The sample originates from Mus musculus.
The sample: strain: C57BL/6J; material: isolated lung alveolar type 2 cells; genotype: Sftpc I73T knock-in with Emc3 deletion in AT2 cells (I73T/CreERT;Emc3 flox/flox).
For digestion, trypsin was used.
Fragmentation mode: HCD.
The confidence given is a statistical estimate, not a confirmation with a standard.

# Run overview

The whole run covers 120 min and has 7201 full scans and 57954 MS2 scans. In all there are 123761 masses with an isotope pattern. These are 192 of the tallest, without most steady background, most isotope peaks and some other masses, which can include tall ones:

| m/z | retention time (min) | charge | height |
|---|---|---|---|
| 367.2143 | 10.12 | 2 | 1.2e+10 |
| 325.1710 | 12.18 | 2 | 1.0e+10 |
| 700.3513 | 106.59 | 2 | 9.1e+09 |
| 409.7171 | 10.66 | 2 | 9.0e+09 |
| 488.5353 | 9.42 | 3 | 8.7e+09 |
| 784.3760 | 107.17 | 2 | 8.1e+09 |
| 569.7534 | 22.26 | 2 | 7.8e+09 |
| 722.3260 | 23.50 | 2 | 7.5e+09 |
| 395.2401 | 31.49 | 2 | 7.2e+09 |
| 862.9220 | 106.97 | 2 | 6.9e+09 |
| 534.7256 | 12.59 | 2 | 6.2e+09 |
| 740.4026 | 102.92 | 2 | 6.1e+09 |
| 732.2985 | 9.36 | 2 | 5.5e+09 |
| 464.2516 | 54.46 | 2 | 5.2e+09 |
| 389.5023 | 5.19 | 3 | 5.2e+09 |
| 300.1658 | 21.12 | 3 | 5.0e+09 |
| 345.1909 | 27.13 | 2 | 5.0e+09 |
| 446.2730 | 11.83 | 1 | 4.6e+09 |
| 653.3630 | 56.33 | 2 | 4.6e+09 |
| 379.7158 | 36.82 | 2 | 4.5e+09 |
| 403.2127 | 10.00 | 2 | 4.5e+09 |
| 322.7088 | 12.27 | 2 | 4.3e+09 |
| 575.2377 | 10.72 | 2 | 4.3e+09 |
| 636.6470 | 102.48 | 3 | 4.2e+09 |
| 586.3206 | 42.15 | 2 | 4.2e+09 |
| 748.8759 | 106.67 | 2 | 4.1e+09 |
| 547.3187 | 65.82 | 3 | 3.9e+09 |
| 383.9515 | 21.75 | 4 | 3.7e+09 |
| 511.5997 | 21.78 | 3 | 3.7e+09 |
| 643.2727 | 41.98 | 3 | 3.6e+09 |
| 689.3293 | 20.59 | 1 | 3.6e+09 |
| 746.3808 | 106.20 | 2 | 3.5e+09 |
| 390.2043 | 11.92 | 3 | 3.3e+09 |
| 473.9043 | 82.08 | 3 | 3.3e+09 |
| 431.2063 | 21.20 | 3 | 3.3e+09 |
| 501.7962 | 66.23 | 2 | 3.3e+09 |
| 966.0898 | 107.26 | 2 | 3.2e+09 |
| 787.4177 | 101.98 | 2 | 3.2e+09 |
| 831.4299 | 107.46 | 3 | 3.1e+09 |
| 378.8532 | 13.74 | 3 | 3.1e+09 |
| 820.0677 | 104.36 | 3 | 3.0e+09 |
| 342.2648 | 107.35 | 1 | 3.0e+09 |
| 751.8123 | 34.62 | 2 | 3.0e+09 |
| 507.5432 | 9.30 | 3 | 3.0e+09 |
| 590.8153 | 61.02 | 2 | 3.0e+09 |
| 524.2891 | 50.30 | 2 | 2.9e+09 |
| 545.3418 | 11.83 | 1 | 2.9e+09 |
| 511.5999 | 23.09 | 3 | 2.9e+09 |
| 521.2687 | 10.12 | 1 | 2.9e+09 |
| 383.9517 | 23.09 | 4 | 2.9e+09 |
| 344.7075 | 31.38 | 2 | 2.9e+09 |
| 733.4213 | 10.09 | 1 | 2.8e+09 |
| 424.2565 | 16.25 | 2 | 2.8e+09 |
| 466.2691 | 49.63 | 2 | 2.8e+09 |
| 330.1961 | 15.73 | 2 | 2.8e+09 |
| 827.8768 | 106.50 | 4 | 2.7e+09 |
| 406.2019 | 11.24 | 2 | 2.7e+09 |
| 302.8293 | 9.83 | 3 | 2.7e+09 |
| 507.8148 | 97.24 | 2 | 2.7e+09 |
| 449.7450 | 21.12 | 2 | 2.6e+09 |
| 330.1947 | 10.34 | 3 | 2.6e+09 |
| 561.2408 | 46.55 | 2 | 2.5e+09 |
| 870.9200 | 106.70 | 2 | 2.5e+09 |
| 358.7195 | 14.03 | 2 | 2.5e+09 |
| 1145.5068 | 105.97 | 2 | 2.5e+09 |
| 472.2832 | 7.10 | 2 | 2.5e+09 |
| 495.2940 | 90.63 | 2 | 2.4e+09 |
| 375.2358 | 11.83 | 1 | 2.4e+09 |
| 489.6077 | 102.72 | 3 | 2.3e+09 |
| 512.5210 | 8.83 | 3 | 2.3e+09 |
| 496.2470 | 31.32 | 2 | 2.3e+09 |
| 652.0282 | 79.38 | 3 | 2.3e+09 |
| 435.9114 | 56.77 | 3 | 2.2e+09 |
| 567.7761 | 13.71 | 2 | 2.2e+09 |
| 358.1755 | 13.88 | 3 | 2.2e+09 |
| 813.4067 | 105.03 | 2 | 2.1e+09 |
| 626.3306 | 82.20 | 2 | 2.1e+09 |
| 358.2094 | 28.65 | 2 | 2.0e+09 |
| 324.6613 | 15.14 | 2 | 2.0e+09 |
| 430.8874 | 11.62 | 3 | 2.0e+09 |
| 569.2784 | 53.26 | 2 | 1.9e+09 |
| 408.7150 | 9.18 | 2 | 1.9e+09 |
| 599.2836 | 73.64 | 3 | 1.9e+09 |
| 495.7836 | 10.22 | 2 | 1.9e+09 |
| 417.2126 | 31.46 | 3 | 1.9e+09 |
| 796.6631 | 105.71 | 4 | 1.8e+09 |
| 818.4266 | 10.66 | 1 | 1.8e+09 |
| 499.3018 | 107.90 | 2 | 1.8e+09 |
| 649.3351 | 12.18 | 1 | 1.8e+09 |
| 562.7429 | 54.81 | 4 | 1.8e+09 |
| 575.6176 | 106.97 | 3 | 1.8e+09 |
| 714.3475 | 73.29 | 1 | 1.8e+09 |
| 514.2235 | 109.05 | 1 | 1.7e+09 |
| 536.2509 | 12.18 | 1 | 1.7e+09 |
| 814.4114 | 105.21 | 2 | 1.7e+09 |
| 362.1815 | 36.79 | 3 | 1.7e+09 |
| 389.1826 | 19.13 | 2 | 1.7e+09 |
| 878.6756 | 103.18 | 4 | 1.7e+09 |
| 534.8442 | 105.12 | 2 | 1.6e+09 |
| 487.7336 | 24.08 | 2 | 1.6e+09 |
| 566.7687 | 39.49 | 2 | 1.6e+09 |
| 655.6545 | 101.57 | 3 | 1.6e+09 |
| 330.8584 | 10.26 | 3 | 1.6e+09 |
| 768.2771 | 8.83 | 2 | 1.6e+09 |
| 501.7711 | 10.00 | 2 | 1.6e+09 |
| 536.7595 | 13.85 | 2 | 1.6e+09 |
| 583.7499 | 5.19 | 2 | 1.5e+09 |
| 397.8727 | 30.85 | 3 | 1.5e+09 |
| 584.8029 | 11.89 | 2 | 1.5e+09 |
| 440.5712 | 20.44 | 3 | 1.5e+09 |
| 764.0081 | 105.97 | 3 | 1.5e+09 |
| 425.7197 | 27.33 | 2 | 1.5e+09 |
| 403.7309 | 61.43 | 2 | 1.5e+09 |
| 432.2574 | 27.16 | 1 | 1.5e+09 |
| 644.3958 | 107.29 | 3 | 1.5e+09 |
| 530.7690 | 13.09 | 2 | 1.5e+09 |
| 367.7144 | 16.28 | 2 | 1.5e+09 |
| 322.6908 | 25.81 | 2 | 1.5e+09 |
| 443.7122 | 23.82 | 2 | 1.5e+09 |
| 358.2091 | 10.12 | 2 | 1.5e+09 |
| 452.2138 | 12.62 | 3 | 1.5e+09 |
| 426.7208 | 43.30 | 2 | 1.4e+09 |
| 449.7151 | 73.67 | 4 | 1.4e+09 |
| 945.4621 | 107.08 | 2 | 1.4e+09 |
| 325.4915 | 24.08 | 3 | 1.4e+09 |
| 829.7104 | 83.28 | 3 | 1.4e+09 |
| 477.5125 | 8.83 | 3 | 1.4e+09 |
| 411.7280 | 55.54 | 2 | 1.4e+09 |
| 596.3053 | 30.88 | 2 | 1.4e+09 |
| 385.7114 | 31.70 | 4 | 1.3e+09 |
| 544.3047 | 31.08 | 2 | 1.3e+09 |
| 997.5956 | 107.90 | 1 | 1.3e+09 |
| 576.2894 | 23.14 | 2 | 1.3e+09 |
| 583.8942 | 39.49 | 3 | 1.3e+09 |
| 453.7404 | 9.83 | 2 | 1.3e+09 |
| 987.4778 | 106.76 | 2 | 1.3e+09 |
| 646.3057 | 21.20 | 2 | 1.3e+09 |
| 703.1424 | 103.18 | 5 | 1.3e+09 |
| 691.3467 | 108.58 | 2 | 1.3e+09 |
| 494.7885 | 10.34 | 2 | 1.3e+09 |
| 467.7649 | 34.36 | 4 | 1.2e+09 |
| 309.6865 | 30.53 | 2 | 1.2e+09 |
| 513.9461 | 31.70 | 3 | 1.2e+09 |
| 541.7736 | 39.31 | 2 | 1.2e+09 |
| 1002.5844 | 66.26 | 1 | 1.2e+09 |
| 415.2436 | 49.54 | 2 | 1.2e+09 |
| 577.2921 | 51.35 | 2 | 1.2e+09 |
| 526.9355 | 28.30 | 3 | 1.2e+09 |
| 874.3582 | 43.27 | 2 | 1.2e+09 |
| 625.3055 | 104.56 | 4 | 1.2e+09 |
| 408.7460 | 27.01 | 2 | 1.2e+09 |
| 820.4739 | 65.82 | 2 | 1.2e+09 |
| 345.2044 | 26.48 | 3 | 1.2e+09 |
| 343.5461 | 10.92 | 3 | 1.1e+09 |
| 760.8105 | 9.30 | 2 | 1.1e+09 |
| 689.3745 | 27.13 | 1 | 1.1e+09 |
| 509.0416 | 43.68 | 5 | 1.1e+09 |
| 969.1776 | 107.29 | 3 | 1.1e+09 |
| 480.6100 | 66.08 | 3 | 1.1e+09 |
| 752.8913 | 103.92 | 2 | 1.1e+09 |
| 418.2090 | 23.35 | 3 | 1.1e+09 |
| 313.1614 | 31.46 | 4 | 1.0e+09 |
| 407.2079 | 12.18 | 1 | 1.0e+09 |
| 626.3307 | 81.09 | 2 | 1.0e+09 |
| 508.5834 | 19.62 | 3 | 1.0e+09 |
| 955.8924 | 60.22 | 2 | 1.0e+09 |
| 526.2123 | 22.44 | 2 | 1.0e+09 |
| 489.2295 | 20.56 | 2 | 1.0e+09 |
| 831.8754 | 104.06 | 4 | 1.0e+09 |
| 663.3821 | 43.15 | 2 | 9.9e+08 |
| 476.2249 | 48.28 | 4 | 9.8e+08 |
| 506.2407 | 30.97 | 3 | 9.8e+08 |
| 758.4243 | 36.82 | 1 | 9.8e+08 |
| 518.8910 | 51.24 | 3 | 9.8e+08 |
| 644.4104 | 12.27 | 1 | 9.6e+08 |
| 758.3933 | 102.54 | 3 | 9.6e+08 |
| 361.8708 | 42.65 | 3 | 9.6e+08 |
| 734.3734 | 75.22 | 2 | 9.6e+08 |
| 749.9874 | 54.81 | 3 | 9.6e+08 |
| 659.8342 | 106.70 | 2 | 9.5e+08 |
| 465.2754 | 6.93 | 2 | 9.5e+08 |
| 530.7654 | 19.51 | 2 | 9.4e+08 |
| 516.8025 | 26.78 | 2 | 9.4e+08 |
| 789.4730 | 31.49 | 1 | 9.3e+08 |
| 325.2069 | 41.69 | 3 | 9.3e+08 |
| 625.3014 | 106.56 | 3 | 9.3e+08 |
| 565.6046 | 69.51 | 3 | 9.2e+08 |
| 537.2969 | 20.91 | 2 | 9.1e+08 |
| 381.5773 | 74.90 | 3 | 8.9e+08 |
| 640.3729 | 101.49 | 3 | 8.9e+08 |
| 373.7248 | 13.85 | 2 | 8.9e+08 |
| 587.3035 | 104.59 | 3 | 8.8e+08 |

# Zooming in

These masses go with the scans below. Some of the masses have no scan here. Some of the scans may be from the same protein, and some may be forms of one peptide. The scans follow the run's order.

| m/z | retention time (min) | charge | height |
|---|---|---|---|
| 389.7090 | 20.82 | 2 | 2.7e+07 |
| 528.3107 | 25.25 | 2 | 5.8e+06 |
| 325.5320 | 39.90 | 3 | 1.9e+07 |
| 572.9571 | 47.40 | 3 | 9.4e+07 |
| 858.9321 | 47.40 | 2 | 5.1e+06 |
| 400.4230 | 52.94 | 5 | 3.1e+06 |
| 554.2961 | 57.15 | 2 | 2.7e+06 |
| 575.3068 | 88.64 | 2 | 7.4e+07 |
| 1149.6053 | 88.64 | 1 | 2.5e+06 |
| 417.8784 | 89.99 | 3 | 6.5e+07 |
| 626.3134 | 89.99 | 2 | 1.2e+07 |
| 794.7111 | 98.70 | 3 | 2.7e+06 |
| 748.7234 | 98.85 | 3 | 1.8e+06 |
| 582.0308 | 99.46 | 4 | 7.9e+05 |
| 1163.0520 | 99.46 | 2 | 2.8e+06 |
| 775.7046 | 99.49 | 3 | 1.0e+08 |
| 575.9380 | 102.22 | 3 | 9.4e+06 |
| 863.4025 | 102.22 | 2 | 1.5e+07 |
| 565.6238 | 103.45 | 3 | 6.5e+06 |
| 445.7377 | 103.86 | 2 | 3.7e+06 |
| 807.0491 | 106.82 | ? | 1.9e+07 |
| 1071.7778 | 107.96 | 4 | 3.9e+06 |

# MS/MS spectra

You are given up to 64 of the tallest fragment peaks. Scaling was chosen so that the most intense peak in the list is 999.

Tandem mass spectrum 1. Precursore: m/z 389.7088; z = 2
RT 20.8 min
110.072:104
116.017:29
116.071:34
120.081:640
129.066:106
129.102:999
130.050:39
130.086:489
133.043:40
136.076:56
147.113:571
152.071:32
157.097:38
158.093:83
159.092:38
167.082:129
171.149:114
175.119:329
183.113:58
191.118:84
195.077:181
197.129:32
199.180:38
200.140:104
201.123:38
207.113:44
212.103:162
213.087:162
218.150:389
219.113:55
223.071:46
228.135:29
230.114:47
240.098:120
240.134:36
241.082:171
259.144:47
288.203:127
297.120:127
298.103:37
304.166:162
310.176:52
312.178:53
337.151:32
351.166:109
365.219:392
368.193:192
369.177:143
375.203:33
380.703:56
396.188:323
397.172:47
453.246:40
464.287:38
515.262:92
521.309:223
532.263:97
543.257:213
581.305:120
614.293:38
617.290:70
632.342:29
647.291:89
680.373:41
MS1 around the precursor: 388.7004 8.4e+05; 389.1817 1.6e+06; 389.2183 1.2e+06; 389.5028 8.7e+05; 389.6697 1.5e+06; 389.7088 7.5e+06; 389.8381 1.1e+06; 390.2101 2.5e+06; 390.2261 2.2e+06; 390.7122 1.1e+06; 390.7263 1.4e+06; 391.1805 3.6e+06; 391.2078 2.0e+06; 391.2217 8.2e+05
Match: QEGVFAK
Confidence: 99%
Next best: none close
Peaks accounted for: 120.08 immonium F | 129.10 y1-H2O | 130.09 y1-NH3 | 147.11 y1 | 157.10 int(GV) | 191.12 int(FA-CO) | 200.14 y2-H2O | 201.12 y2-NH3 | 218.15 y2 | 219.11 int(FA) | 230.11 a2 | 240.10 b2-H2O | 241.08 b2-NH3 | 297.12 b3-H2O | 298.10 b3-NH3 | 304.17 int(GVF) | 365.22 y3 | 375.20 int(GVFA) | 380.70 p-H2O++ | 396.19 b4-H2O | 397.17 b4-NH3 | 464.29 y4 | 521.31 y5 | 543.26 b5-H2O | 614.29 b6-H2O | 632.34 y6-H2O

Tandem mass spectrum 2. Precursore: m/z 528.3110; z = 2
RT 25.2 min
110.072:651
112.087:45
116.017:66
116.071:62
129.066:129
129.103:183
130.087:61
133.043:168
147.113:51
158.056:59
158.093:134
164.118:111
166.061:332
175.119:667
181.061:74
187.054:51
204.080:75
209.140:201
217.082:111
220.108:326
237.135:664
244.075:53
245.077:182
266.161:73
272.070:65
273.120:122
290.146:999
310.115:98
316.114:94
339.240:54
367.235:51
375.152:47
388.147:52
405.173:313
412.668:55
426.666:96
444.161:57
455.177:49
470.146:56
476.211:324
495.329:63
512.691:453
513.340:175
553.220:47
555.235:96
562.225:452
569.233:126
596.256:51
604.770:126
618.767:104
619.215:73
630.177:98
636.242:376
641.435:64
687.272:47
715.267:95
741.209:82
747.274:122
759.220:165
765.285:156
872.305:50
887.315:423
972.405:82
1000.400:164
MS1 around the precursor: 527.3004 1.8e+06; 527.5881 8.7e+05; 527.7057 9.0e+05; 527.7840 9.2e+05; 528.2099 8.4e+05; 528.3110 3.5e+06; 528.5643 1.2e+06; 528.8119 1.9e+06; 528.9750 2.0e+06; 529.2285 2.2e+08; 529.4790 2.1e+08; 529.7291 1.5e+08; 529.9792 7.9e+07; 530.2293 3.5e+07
Match: DEAVKPLGVK
Confidence: 80%
Next best: none close
Peaks accounted for: 129.10 y1-H2O | 130.09 y1-NH3 | 147.11 y1 | 217.08 a2 | 245.08 b2 | 316.11 b3 | 513.34 y5 | 641.44 y6

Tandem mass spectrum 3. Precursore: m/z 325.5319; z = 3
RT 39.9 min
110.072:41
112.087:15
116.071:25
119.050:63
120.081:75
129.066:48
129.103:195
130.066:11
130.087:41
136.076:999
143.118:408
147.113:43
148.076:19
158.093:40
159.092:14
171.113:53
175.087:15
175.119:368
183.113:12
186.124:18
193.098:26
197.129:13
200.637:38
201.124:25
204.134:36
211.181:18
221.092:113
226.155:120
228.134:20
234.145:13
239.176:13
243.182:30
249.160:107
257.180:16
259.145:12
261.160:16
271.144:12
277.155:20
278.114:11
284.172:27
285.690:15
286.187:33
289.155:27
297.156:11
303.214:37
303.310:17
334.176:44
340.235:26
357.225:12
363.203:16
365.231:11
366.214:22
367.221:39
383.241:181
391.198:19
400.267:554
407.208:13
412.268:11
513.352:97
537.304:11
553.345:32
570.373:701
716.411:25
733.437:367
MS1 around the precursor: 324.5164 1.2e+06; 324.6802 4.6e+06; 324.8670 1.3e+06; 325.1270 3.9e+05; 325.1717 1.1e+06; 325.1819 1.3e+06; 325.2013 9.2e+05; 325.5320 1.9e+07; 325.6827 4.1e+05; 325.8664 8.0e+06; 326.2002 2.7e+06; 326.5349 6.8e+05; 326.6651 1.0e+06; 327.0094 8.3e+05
Match: AGLYGLPKR
Confidence: 99%
Next best: none close
Peaks accounted for: 112.09 immonium R-NH3 | 129.07 b2 | 136.08 immonium Y | 143.12 int(GL-CO) | 158.09 y1-NH3 | 171.11 int(GL) | 175.12 y1 | 193.10 int(YG-CO) | 200.64 y3++ | 221.09 int(YG) | 226.16 int(PK) | 249.16 int(LY-CO) | 257.18 y4++ | 277.16 int(LY) | 285.69 y5++ | 286.19 y2-NH3 | 303.21 y2 | 334.18 int(GLY) | 367.22 y6++ | 383.24 y3-NH3 | 391.20 int(GLYG) | 400.27 y3 | 513.35 y4 | 553.35 y5-NH3 | 570.37 y5 | 716.41 y6-NH3 | 733.44 y6

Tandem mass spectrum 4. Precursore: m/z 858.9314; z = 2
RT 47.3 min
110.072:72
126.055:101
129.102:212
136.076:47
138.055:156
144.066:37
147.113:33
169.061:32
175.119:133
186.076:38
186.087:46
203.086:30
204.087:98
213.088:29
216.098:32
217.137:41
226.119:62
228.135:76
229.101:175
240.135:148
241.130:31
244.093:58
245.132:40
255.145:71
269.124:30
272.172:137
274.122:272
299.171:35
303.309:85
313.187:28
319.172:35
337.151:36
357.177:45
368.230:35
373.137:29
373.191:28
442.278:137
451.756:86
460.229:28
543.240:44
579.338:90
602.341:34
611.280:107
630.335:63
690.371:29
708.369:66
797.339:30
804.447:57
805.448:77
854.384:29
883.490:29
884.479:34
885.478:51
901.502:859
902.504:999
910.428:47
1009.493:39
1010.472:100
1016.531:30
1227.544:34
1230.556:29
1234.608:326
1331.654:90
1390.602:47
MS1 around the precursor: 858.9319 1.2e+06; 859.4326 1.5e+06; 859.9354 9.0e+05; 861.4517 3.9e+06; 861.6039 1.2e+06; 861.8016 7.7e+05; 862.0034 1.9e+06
Match: AAMLGQEDPPQHGLPR
Confidence: 99%
Next best: none close
Peaks accounted for: 110.07 immonium H | 175.12 y1 | 255.15 y2-NH3 | 272.17 y2 | 274.12 b3 | 299.17 int(LGQ) | 368.23 y3-NH3 | 373.14 int(QED) | 373.19 int(AMLG) | 442.28 y4 | 460.23 int(PPQH) | 579.34 y5 | 630.34 int(PPQHGL) | 690.37 y6-NH3 | 804.45 y7 | 884.48 y8-NH3 | 901.50 y8 | 1010.47 b10 | 1016.53 y9

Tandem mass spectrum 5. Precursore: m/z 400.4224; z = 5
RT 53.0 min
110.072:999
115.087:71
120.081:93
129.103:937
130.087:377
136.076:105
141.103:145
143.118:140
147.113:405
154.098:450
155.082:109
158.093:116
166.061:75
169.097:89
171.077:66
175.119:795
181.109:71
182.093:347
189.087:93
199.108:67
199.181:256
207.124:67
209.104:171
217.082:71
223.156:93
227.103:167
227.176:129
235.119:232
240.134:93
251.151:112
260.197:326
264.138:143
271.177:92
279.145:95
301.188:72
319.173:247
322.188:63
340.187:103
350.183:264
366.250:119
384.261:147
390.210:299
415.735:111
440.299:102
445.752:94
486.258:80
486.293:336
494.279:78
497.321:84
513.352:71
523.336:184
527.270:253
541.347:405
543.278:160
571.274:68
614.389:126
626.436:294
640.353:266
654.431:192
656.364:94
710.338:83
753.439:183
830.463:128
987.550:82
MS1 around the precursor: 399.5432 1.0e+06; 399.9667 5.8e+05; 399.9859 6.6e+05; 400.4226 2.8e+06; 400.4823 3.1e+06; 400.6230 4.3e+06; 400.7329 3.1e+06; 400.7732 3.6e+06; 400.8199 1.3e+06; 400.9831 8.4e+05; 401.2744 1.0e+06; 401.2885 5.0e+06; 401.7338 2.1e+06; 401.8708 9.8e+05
Match: QAPAPT(-18.01)AHAALPHLLHASGR
Confidence: 35%
Next best: none close
Peaks accounted for: 110.07 immonium H | 158.09 y1-NH3 | 175.12 y1 | 182.09 b2-H2O | 240.13 int(APA) | 264.14 y5++ | 279.15 b3-H2O | 319.17 y3 | 322.19 int(LHA) | 350.18 b4-H2O | 390.21 y4 | 445.75 y8++ | 494.28 y9++ | 527.27 y5 | 640.35 y6 | 753.44 y7 | 987.55 y9

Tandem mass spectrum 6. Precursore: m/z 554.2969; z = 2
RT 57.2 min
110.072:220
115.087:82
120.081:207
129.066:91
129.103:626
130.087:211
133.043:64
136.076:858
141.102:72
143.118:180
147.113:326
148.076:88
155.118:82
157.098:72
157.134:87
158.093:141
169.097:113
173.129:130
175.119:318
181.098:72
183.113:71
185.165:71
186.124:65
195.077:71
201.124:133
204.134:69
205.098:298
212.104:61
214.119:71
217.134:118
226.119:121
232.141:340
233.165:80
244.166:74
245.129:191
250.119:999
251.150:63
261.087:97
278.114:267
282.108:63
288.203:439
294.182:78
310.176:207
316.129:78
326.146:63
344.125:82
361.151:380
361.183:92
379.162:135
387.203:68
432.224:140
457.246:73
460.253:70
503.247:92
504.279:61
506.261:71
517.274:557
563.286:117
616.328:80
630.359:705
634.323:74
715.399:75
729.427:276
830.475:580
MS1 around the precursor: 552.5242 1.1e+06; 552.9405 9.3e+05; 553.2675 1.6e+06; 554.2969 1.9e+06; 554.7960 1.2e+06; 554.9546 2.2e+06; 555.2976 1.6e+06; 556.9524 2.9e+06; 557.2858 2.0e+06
Match: (+57.02)-GYTVLGVEGR
Confidence: 70%
Next best: none close
Peaks accounted for: 129.10 int(GV-CO) | 136.08 immonium Y | 157.10 int(GV) | 158.09 y1-NH3 | 173.13 int(TV-CO) | 175.12 y1 | 183.11 int(TV-H2O) | 201.12 int(TV) | 232.14 y2 | 250.12 a2 | 278.11 b2 | 361.15 b3-H2O | 361.18 y3 | 379.16 b3 | 460.25 y4 | 517.27 y5 | 630.36 y6 | 729.43 y7 | 830.48 y8

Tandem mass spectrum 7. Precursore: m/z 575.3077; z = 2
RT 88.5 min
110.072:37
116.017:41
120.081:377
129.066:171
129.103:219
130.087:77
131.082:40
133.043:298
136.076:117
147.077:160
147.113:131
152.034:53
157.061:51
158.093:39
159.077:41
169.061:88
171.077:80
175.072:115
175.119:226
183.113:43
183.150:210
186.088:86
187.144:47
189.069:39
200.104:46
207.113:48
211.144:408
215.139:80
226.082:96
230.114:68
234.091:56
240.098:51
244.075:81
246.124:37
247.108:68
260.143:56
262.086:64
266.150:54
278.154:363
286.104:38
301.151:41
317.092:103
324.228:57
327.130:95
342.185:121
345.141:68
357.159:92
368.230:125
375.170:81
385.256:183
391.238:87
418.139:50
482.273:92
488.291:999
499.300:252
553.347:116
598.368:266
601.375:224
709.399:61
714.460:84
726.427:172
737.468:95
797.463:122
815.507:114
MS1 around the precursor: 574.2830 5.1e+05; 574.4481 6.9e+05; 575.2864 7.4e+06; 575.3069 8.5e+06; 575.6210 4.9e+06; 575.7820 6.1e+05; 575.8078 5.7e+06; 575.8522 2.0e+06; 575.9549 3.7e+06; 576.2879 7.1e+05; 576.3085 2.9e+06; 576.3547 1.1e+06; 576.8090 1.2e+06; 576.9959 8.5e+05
Match: SSC(+57.02)TIIPLMK
Confidence: 99%
Next best: none close
Peaks accounted for: 129.10 y1-H2O | 130.09 y1-NH3 | 133.04 immonium C(cam) | 147.08 a2 | 147.11 y1 | 157.06 b2-H2O | 175.07 b2 | 260.14 y2-H2O | 278.15 y2 | 317.09 b3-H2O | 324.23 int(IIP) | 342.19 int(PLM) | 357.16 int(C(+57.02)TI-H2O) | 375.17 int(C(+57.02)TI) | 391.24 y3 | 418.14 b4-H2O | 488.29 y4 | 601.38 y5 | 714.46 y6 | 815.51 y7
Probable co-eluting peptide: GQQYTDSFAQVNPLR, charge 3, m/z 575.29; its peaks: 175.12 y1 | 186.09 b2 | 385.26 y3 | 499.30 y4 | 598.37 y5 | 726.43 y6 | 797.46 y7

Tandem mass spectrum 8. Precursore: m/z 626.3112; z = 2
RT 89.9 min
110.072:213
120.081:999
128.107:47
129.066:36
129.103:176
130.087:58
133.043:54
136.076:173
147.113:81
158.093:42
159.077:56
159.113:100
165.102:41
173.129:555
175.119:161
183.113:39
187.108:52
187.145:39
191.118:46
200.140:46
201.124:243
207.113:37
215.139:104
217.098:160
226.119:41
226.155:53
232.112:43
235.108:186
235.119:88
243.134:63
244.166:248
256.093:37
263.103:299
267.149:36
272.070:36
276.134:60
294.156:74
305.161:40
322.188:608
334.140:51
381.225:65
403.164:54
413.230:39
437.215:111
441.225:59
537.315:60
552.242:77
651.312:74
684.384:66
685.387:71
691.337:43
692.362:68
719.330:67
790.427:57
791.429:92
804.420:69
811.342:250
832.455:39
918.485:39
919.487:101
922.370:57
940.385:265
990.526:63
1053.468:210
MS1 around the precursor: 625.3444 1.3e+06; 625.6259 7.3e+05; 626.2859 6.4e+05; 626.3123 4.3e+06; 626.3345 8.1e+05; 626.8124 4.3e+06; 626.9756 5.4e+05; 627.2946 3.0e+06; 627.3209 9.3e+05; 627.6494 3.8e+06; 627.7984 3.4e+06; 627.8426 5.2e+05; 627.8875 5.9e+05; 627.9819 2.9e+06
Match: FDASFFGVHPK
Confidence: 99%
Next best: none close
Peaks accounted for: 110.07 immonium H | 120.08 immonium F | 129.10 y1-H2O | 130.09 y1-NH3 | 147.11 y1 | 226.16 y2-H2O | 235.11 a2 | 244.17 y2 | 263.10 b2 | 294.16 int(GVH) | 334.14 b3 | 381.23 y3 | 403.16 b4-H2O | 441.23 int(FGVH) | 537.32 y5 | 684.38 y6 | 918.49 y8

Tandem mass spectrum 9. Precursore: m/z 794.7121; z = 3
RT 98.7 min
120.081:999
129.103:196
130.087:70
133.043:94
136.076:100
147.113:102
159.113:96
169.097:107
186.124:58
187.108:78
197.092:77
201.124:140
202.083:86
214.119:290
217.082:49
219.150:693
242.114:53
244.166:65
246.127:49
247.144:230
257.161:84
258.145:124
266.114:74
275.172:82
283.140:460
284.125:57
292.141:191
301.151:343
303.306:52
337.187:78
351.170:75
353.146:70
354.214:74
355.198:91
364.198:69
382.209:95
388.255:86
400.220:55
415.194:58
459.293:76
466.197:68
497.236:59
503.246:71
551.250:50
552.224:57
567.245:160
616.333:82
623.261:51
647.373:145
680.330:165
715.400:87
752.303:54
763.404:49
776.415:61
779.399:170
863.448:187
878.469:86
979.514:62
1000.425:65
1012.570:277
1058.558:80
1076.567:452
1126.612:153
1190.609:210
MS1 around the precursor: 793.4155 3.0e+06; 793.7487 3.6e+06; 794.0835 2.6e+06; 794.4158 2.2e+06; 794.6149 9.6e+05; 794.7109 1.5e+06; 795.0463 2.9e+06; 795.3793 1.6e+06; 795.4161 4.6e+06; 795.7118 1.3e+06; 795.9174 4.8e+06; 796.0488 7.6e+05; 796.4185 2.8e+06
Match: unidentified

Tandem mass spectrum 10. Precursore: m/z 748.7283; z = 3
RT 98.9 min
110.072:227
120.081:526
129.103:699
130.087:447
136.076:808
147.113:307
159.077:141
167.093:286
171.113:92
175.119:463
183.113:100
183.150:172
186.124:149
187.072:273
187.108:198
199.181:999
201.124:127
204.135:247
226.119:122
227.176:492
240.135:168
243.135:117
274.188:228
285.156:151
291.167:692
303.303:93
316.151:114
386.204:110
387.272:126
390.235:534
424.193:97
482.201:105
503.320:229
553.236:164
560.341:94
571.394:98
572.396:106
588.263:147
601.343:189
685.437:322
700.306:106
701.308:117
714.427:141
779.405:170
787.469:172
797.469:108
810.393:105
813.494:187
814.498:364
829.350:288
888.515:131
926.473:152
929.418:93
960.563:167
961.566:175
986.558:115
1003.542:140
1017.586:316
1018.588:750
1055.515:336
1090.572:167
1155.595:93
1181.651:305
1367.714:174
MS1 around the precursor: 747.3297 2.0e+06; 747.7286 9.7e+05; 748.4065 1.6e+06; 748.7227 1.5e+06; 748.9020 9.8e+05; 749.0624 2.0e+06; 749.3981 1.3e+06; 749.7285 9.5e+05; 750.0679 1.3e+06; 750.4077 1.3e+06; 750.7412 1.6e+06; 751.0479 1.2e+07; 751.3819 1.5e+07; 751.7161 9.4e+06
Match: LLEASH(+57.02)AFEVSDTGNLIVSGK
Confidence: 60%
Next best: LLE(+57.02)ASHAFEVSDTGNLIVSGK (10%)
Peaks accounted for, taking the likeliest candidate: 110.07 immonium H | 120.08 immonium F | 129.10 y1-H2O | 130.09 y1-NH3 | 147.11 y1 | 186.12 y2-H2O | 187.11 y2-NH3 | 199.18 a2 | 204.14 y2 | 227.18 b2 | 285.16 int(GNL) | 291.17 y3 | 316.15 int(EVS) | 386.20 int(TGNL) | 390.24 y4 | 424.19 int(ASH(+57.02)A) | 482.20 int(EASH(+57.02)) | 503.32 y5 | 779.41 b7 | 787.47 y8 | 888.52 y9 | 926.47 b8 | 1003.54 y10 | 1055.52 b9 | 1090.57 y11

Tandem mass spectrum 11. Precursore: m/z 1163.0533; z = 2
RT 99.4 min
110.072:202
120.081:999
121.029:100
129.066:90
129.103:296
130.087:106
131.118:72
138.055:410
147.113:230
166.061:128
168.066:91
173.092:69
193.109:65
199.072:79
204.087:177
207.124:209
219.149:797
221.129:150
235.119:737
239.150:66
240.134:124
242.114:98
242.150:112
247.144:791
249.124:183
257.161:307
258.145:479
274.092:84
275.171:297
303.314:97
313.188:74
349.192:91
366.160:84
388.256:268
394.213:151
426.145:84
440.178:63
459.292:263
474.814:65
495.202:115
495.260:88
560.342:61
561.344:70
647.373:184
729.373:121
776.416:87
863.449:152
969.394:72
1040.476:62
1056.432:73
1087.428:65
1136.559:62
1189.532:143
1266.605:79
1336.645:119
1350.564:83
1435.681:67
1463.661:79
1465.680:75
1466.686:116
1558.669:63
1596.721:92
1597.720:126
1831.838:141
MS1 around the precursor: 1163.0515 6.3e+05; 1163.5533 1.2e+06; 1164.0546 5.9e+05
Match: FVFTPHMEAEC(+57.02)LSESTALQK
Confidence: 99%
Next best: none close
Peaks accounted for: 110.07 immonium H | 120.08 immonium F | 129.10 y1-H2O | 130.09 y1-NH3 | 147.11 y1 | 173.09 int(TA) | 207.12 int(PH-CO) | 219.15 a2 | 221.13 int(FT-CO) | 235.12 int(PH) | 242.15 int(LQ) | 247.14 b2 | 249.12 int(FT) | 257.16 y2-H2O | 258.15 y2-NH3 | 275.17 y2 | 313.19 int(ALQ) | 366.16 int(PHM) | 388.26 y3 | 394.21 b3 | 459.29 y4 | 495.20 int(PHME) | 495.26 b4 | 560.34 y5 | 647.37 y6 | 729.37 b6 | 776.42 y7 | 863.45 y8 | 1136.56 y10 | 1189.53 b10 | 1336.65 y12 | 1465.68 y13 | 1466.69 y13 M+1 | 1596.72 y14 | 1597.72 y14 M+1

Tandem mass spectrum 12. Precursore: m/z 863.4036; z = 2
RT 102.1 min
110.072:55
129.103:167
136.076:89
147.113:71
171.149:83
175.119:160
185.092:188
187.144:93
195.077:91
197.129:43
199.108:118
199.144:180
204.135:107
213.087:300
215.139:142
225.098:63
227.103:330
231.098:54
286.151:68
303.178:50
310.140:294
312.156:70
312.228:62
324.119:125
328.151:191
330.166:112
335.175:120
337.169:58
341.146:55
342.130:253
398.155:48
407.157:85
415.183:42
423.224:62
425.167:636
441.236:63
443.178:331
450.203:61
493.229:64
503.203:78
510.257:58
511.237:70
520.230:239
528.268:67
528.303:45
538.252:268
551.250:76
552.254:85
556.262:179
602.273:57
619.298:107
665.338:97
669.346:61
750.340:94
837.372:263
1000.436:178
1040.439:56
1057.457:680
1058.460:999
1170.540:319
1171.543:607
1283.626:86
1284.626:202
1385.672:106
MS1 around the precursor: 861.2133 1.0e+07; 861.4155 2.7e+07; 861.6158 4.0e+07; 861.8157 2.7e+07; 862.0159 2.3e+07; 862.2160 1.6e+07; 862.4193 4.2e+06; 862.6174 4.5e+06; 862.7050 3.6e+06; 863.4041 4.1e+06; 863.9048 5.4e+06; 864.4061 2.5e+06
Match: DPETLLGYSMVGC(+57.02)QR
Confidence: 99%
Next best: none close
Peaks accounted for: 136.08 immonium Y | 175.12 y1 | 185.09 a2 | 187.14 int(TL-CO) | 195.08 b2-H2O | 197.13 int(TL-H2O) | 199.11 int(PE-CO) | 213.09 b2 | 215.14 int(TL) | 227.10 int(PE) | 231.10 int(ET) | 286.15 y2-NH3 | 303.18 y2 | 310.14 int(PET-H2O) | 324.12 b3-H2O | 328.15 int(PET) | 342.13 b3 | 415.18 a4 | 425.17 b4-H2O | 441.24 int(PETL) | 443.18 b4 | 503.20 y4-NH3 | 520.23 y4 | 528.27 a5 | 538.25 b5-H2O | 556.26 b5 | 602.27 y5-NH3 | 619.30 y5 | 669.35 b6 | 750.34 y6 | 837.37 y7 | 1000.44 y8 | 1040.44 y9-NH3 | 1057.46 y9 | 1170.54 y10 | 1283.63 y11

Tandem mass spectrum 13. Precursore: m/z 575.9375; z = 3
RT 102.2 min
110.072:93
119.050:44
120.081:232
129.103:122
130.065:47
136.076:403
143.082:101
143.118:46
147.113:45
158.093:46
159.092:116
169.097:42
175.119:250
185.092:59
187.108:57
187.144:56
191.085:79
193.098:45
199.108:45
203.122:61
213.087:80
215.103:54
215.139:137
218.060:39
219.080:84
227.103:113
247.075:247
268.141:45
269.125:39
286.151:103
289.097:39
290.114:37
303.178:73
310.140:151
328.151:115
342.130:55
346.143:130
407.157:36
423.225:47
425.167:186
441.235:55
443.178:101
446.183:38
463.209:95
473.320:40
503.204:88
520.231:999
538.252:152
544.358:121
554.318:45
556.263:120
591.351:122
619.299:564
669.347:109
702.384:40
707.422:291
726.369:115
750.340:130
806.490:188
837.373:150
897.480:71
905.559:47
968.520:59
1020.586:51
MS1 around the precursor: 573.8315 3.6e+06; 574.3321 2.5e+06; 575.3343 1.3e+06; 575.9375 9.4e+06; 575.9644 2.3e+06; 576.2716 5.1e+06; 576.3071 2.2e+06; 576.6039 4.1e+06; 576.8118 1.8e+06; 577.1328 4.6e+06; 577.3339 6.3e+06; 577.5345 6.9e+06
Same neutral mass as scan 12, at another charge and at about the same time. Shared peaks include that scan's b5, b6, y1, y2, y4, y5, y6 and y7.
Match: DPETLLGYSMVGC(+57.02)QR
Confidence: 99%
Next best: none close
Peaks accounted for: 136.08 immonium Y | 158.09 y1-NH3 | 175.12 y1 | 185.09 a2 | 187.14 int(TL-CO) | 191.09 int(SM-CO) | 199.11 int(PE-CO) | 213.09 b2 | 215.14 int(TL) | 218.06 int(GC(+57.02)) | 219.08 int(SM) | 227.10 int(PE) | 286.15 y2-NH3 | 289.10 int(C(+57.02)Q) | 303.18 y2 | 310.14 int(PET-H2O) | 328.15 int(PET) | 342.13 b3 | 425.17 b4-H2O | 441.24 int(PETL) | 443.18 b4 | 446.18 y3-NH3 | 463.21 y3 | 503.20 y4-NH3 | 520.23 y4 | 538.25 b5-H2O | 554.32 int(PETLL) | 556.26 b5 | 619.30 y5 | 669.35 b6 | 726.37 b7 | 750.34 y6 | 837.37 y7

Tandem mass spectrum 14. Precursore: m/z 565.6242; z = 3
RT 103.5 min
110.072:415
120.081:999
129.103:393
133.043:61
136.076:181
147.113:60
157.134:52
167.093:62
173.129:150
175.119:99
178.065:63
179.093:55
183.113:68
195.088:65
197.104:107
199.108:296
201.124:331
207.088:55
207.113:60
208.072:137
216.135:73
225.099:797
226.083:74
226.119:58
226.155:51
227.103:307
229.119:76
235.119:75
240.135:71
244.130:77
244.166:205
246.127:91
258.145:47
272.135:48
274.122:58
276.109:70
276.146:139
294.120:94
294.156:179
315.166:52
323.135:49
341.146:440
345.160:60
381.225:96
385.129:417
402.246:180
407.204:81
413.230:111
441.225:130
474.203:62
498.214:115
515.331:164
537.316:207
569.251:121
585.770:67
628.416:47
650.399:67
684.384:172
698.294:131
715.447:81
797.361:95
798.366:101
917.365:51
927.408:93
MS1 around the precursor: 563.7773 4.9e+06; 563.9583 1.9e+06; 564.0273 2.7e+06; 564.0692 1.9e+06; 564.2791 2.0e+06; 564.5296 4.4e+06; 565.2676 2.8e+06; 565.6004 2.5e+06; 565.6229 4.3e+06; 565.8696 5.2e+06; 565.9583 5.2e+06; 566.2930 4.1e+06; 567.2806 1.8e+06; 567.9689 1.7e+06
Against scan 8, the neutral mass is about 443.24 Da heavier. The peaks in common include scan 8's y1, y2, y3, y5 and y6.
Match: DLSKFDASFFGVHPK
Confidence: 90%
Next best: none close
Peaks accounted for: 110.07 immonium H | 120.08 immonium F | 129.10 y1-H2O | 147.11 y1 | 201.12 a2 | 226.16 y2-H2O | 229.12 b2 | 244.17 y2 | 294.16 int(GVH) | 345.16 b6-NH3++ | 381.23 y3 | 441.23 int(FGVH) | 537.32 y5 | 684.38 y6

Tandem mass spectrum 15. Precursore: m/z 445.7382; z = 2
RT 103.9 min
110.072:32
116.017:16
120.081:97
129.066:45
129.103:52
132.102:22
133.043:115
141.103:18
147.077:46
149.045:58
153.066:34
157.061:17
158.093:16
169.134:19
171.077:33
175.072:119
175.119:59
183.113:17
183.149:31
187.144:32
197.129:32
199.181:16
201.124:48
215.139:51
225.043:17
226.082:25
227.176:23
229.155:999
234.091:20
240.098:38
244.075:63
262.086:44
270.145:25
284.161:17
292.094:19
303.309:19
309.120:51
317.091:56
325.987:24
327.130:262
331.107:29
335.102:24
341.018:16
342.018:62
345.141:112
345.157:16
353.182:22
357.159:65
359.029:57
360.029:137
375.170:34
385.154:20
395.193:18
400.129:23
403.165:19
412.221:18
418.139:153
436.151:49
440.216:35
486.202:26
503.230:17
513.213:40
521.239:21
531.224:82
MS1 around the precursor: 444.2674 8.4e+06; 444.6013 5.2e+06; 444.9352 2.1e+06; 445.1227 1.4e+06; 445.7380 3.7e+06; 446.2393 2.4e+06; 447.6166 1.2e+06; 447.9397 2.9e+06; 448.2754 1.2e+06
Relative to scan 7, this peptide measures about 259.14 Da lighter. Recurring here: that scan's b2. Shifted by that mass: that scan's y3 to 132.10 (y1 here), y4 to 229.16 (y2 here).
Match: SSC(+57.02)TIIPL
Confidence: 98%
Next best: none close
Peaks accounted for: 132.10 y1 | 133.04 immonium C(cam) | 147.08 a2 | 157.06 b2-H2O | 175.07 b2 | 187.14 int(TI-CO) | 197.13 int(TI-H2O) | 199.18 int(II-CO) | 215.14 int(TI) | 227.18 int(II) | 229.16 y2 | 234.09 int(C(+57.02)T-CO) | 244.08 int(C(+57.02)T-H2O) | 262.09 int(C(+57.02)T) | 317.09 b3-H2O | 335.10 b3 | 357.16 int(C(+57.02)TI-H2O) | 375.17 int(C(+57.02)TI) | 418.14 b4-H2O | 436.15 b4 | 531.22 b5-H2O

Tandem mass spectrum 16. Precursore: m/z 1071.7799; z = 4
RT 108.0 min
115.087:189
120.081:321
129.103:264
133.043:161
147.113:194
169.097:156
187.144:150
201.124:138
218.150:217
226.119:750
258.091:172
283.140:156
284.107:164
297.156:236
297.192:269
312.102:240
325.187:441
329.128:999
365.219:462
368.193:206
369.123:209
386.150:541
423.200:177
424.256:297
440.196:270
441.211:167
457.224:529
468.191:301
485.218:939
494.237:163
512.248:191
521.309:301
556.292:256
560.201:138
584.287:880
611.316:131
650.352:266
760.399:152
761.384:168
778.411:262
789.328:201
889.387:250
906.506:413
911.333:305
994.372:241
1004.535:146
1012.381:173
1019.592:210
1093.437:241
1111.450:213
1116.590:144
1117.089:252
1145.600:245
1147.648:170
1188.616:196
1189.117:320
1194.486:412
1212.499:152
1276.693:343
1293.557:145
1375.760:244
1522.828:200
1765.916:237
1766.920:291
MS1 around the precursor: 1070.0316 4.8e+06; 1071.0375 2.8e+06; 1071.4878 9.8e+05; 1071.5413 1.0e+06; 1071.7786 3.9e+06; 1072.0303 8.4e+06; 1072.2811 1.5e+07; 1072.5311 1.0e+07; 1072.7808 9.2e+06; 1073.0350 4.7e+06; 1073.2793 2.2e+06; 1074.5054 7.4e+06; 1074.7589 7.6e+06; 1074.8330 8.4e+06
Against scan 1, the neutral mass is about 3505.69 Da heavier. Shared peaks include scan 1's y1, y2, y3 and y5.
Match: C(+57.02)PAGVVPAC(+57.02)HNSEDTVTISGPQAAVNEFVEQLKQEGVFAK
Confidence: 99%
Next best: none close
Peaks accounted for: 120.08 immonium F | 129.10 y1-H2O | 133.04 a1 | 147.11 y1 | 169.10 int(PA) | 201.12 y2-NH3 | 218.15 y2 | 226.12 int(PQ) | 258.09 b2 | 283.14 int(GPQ) | 297.16 int(PQA) | 325.19 int(PAGV) | 329.13 b3 | 365.22 y3 | 368.19 int(PQAA) | 386.15 b4 | 424.26 int(PAGVV) | 457.22 a5 | 485.22 b5 | 521.31 y5 | 556.29 a6 | 584.29 b6 | 650.35 y6 | 760.40 y7-H2O | 761.38 y7-NH3 | 778.41 y7 | 789.33 b15-H2O++ | 889.39 b17-H2O++ | 906.51 y8 | 1019.59 y9 | 1116.59 y20++ | 1117.09 y20++ M+1 | 1147.65 y10 | 1188.62 y22++ | 1189.12 y22++ M+1 | 1276.69 y11 | 1375.76 y12 | 1522.83 y13 | 1765.92 y15 | 1766.92 y15 M+1

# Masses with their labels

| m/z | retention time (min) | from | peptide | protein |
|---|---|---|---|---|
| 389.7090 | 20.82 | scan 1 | QEGVFAK | Fasn |
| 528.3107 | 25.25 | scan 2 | DEAVKPLGVK (uncertain) | Fasn, if the peptide is right |
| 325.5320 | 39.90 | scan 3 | AGLYGLPKR | Fasn |
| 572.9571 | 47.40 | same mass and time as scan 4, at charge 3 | AAMLGQEDPPQHGLPR | Fasn |
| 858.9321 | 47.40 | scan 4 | AAMLGQEDPPQHGLPR | Fasn |
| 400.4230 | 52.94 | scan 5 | QAPAPT(-18.01)AHAALPHLLHASGR (only a guess) | Fasn, if the peptide is right |
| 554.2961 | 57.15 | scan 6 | (+57.02)-GYTVLGVEGR (uncertain) | Fasn, if the peptide is right |
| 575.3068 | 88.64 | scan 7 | SSC(+57.02)TIIPLMK | Fasn |
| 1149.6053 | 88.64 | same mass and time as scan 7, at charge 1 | SSC(+57.02)TIIPLMK | Fasn |
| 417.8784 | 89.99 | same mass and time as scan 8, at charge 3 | FDASFFGVHPK | Fasn |
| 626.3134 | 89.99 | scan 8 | FDASFFGVHPK | Fasn |
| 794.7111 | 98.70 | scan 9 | unknown | - |
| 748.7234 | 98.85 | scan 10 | LLEASH(+57.02)AFEVSDTGNLIVSGK (uncertain) | Fasn, if the peptide is right |
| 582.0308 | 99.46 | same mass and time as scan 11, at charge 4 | FVFTPHMEAEC(+57.02)LSESTALQK | Fasn |
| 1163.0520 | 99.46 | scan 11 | FVFTPHMEAEC(+57.02)LSESTALQK | Fasn |
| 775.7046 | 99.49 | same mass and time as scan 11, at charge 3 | FVFTPHMEAEC(+57.02)LSESTALQK | Fasn |
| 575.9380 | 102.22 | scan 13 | DPETLLGYSMVGC(+57.02)QR | Fasn |
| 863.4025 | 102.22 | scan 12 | DPETLLGYSMVGC(+57.02)QR | Fasn |
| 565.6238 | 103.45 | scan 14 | DLSKFDASFFGVHPK | Fasn |
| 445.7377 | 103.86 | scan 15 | SSC(+57.02)TIIPL | Fasn |
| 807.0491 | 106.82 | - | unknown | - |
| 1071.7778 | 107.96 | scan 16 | C(+57.02)PAGVVPAC(+57.02)HNSEDTVTISGPQAAVNEFVEQLKQEGVFAK | Fasn |

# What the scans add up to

- Scans 1, 3, 4, 7, 8, 11, 12, 13, 14, 15 and 16: 10 peptides of Fatty acid synthase (Fasn, P19096). These scans cover residues 42-50, 56-70, 123-137, 634-673, 777-786, 1118-1137 and 1160-1175 of its 2504 residues. Scans 2, 5, 6 and 10 may belong here too.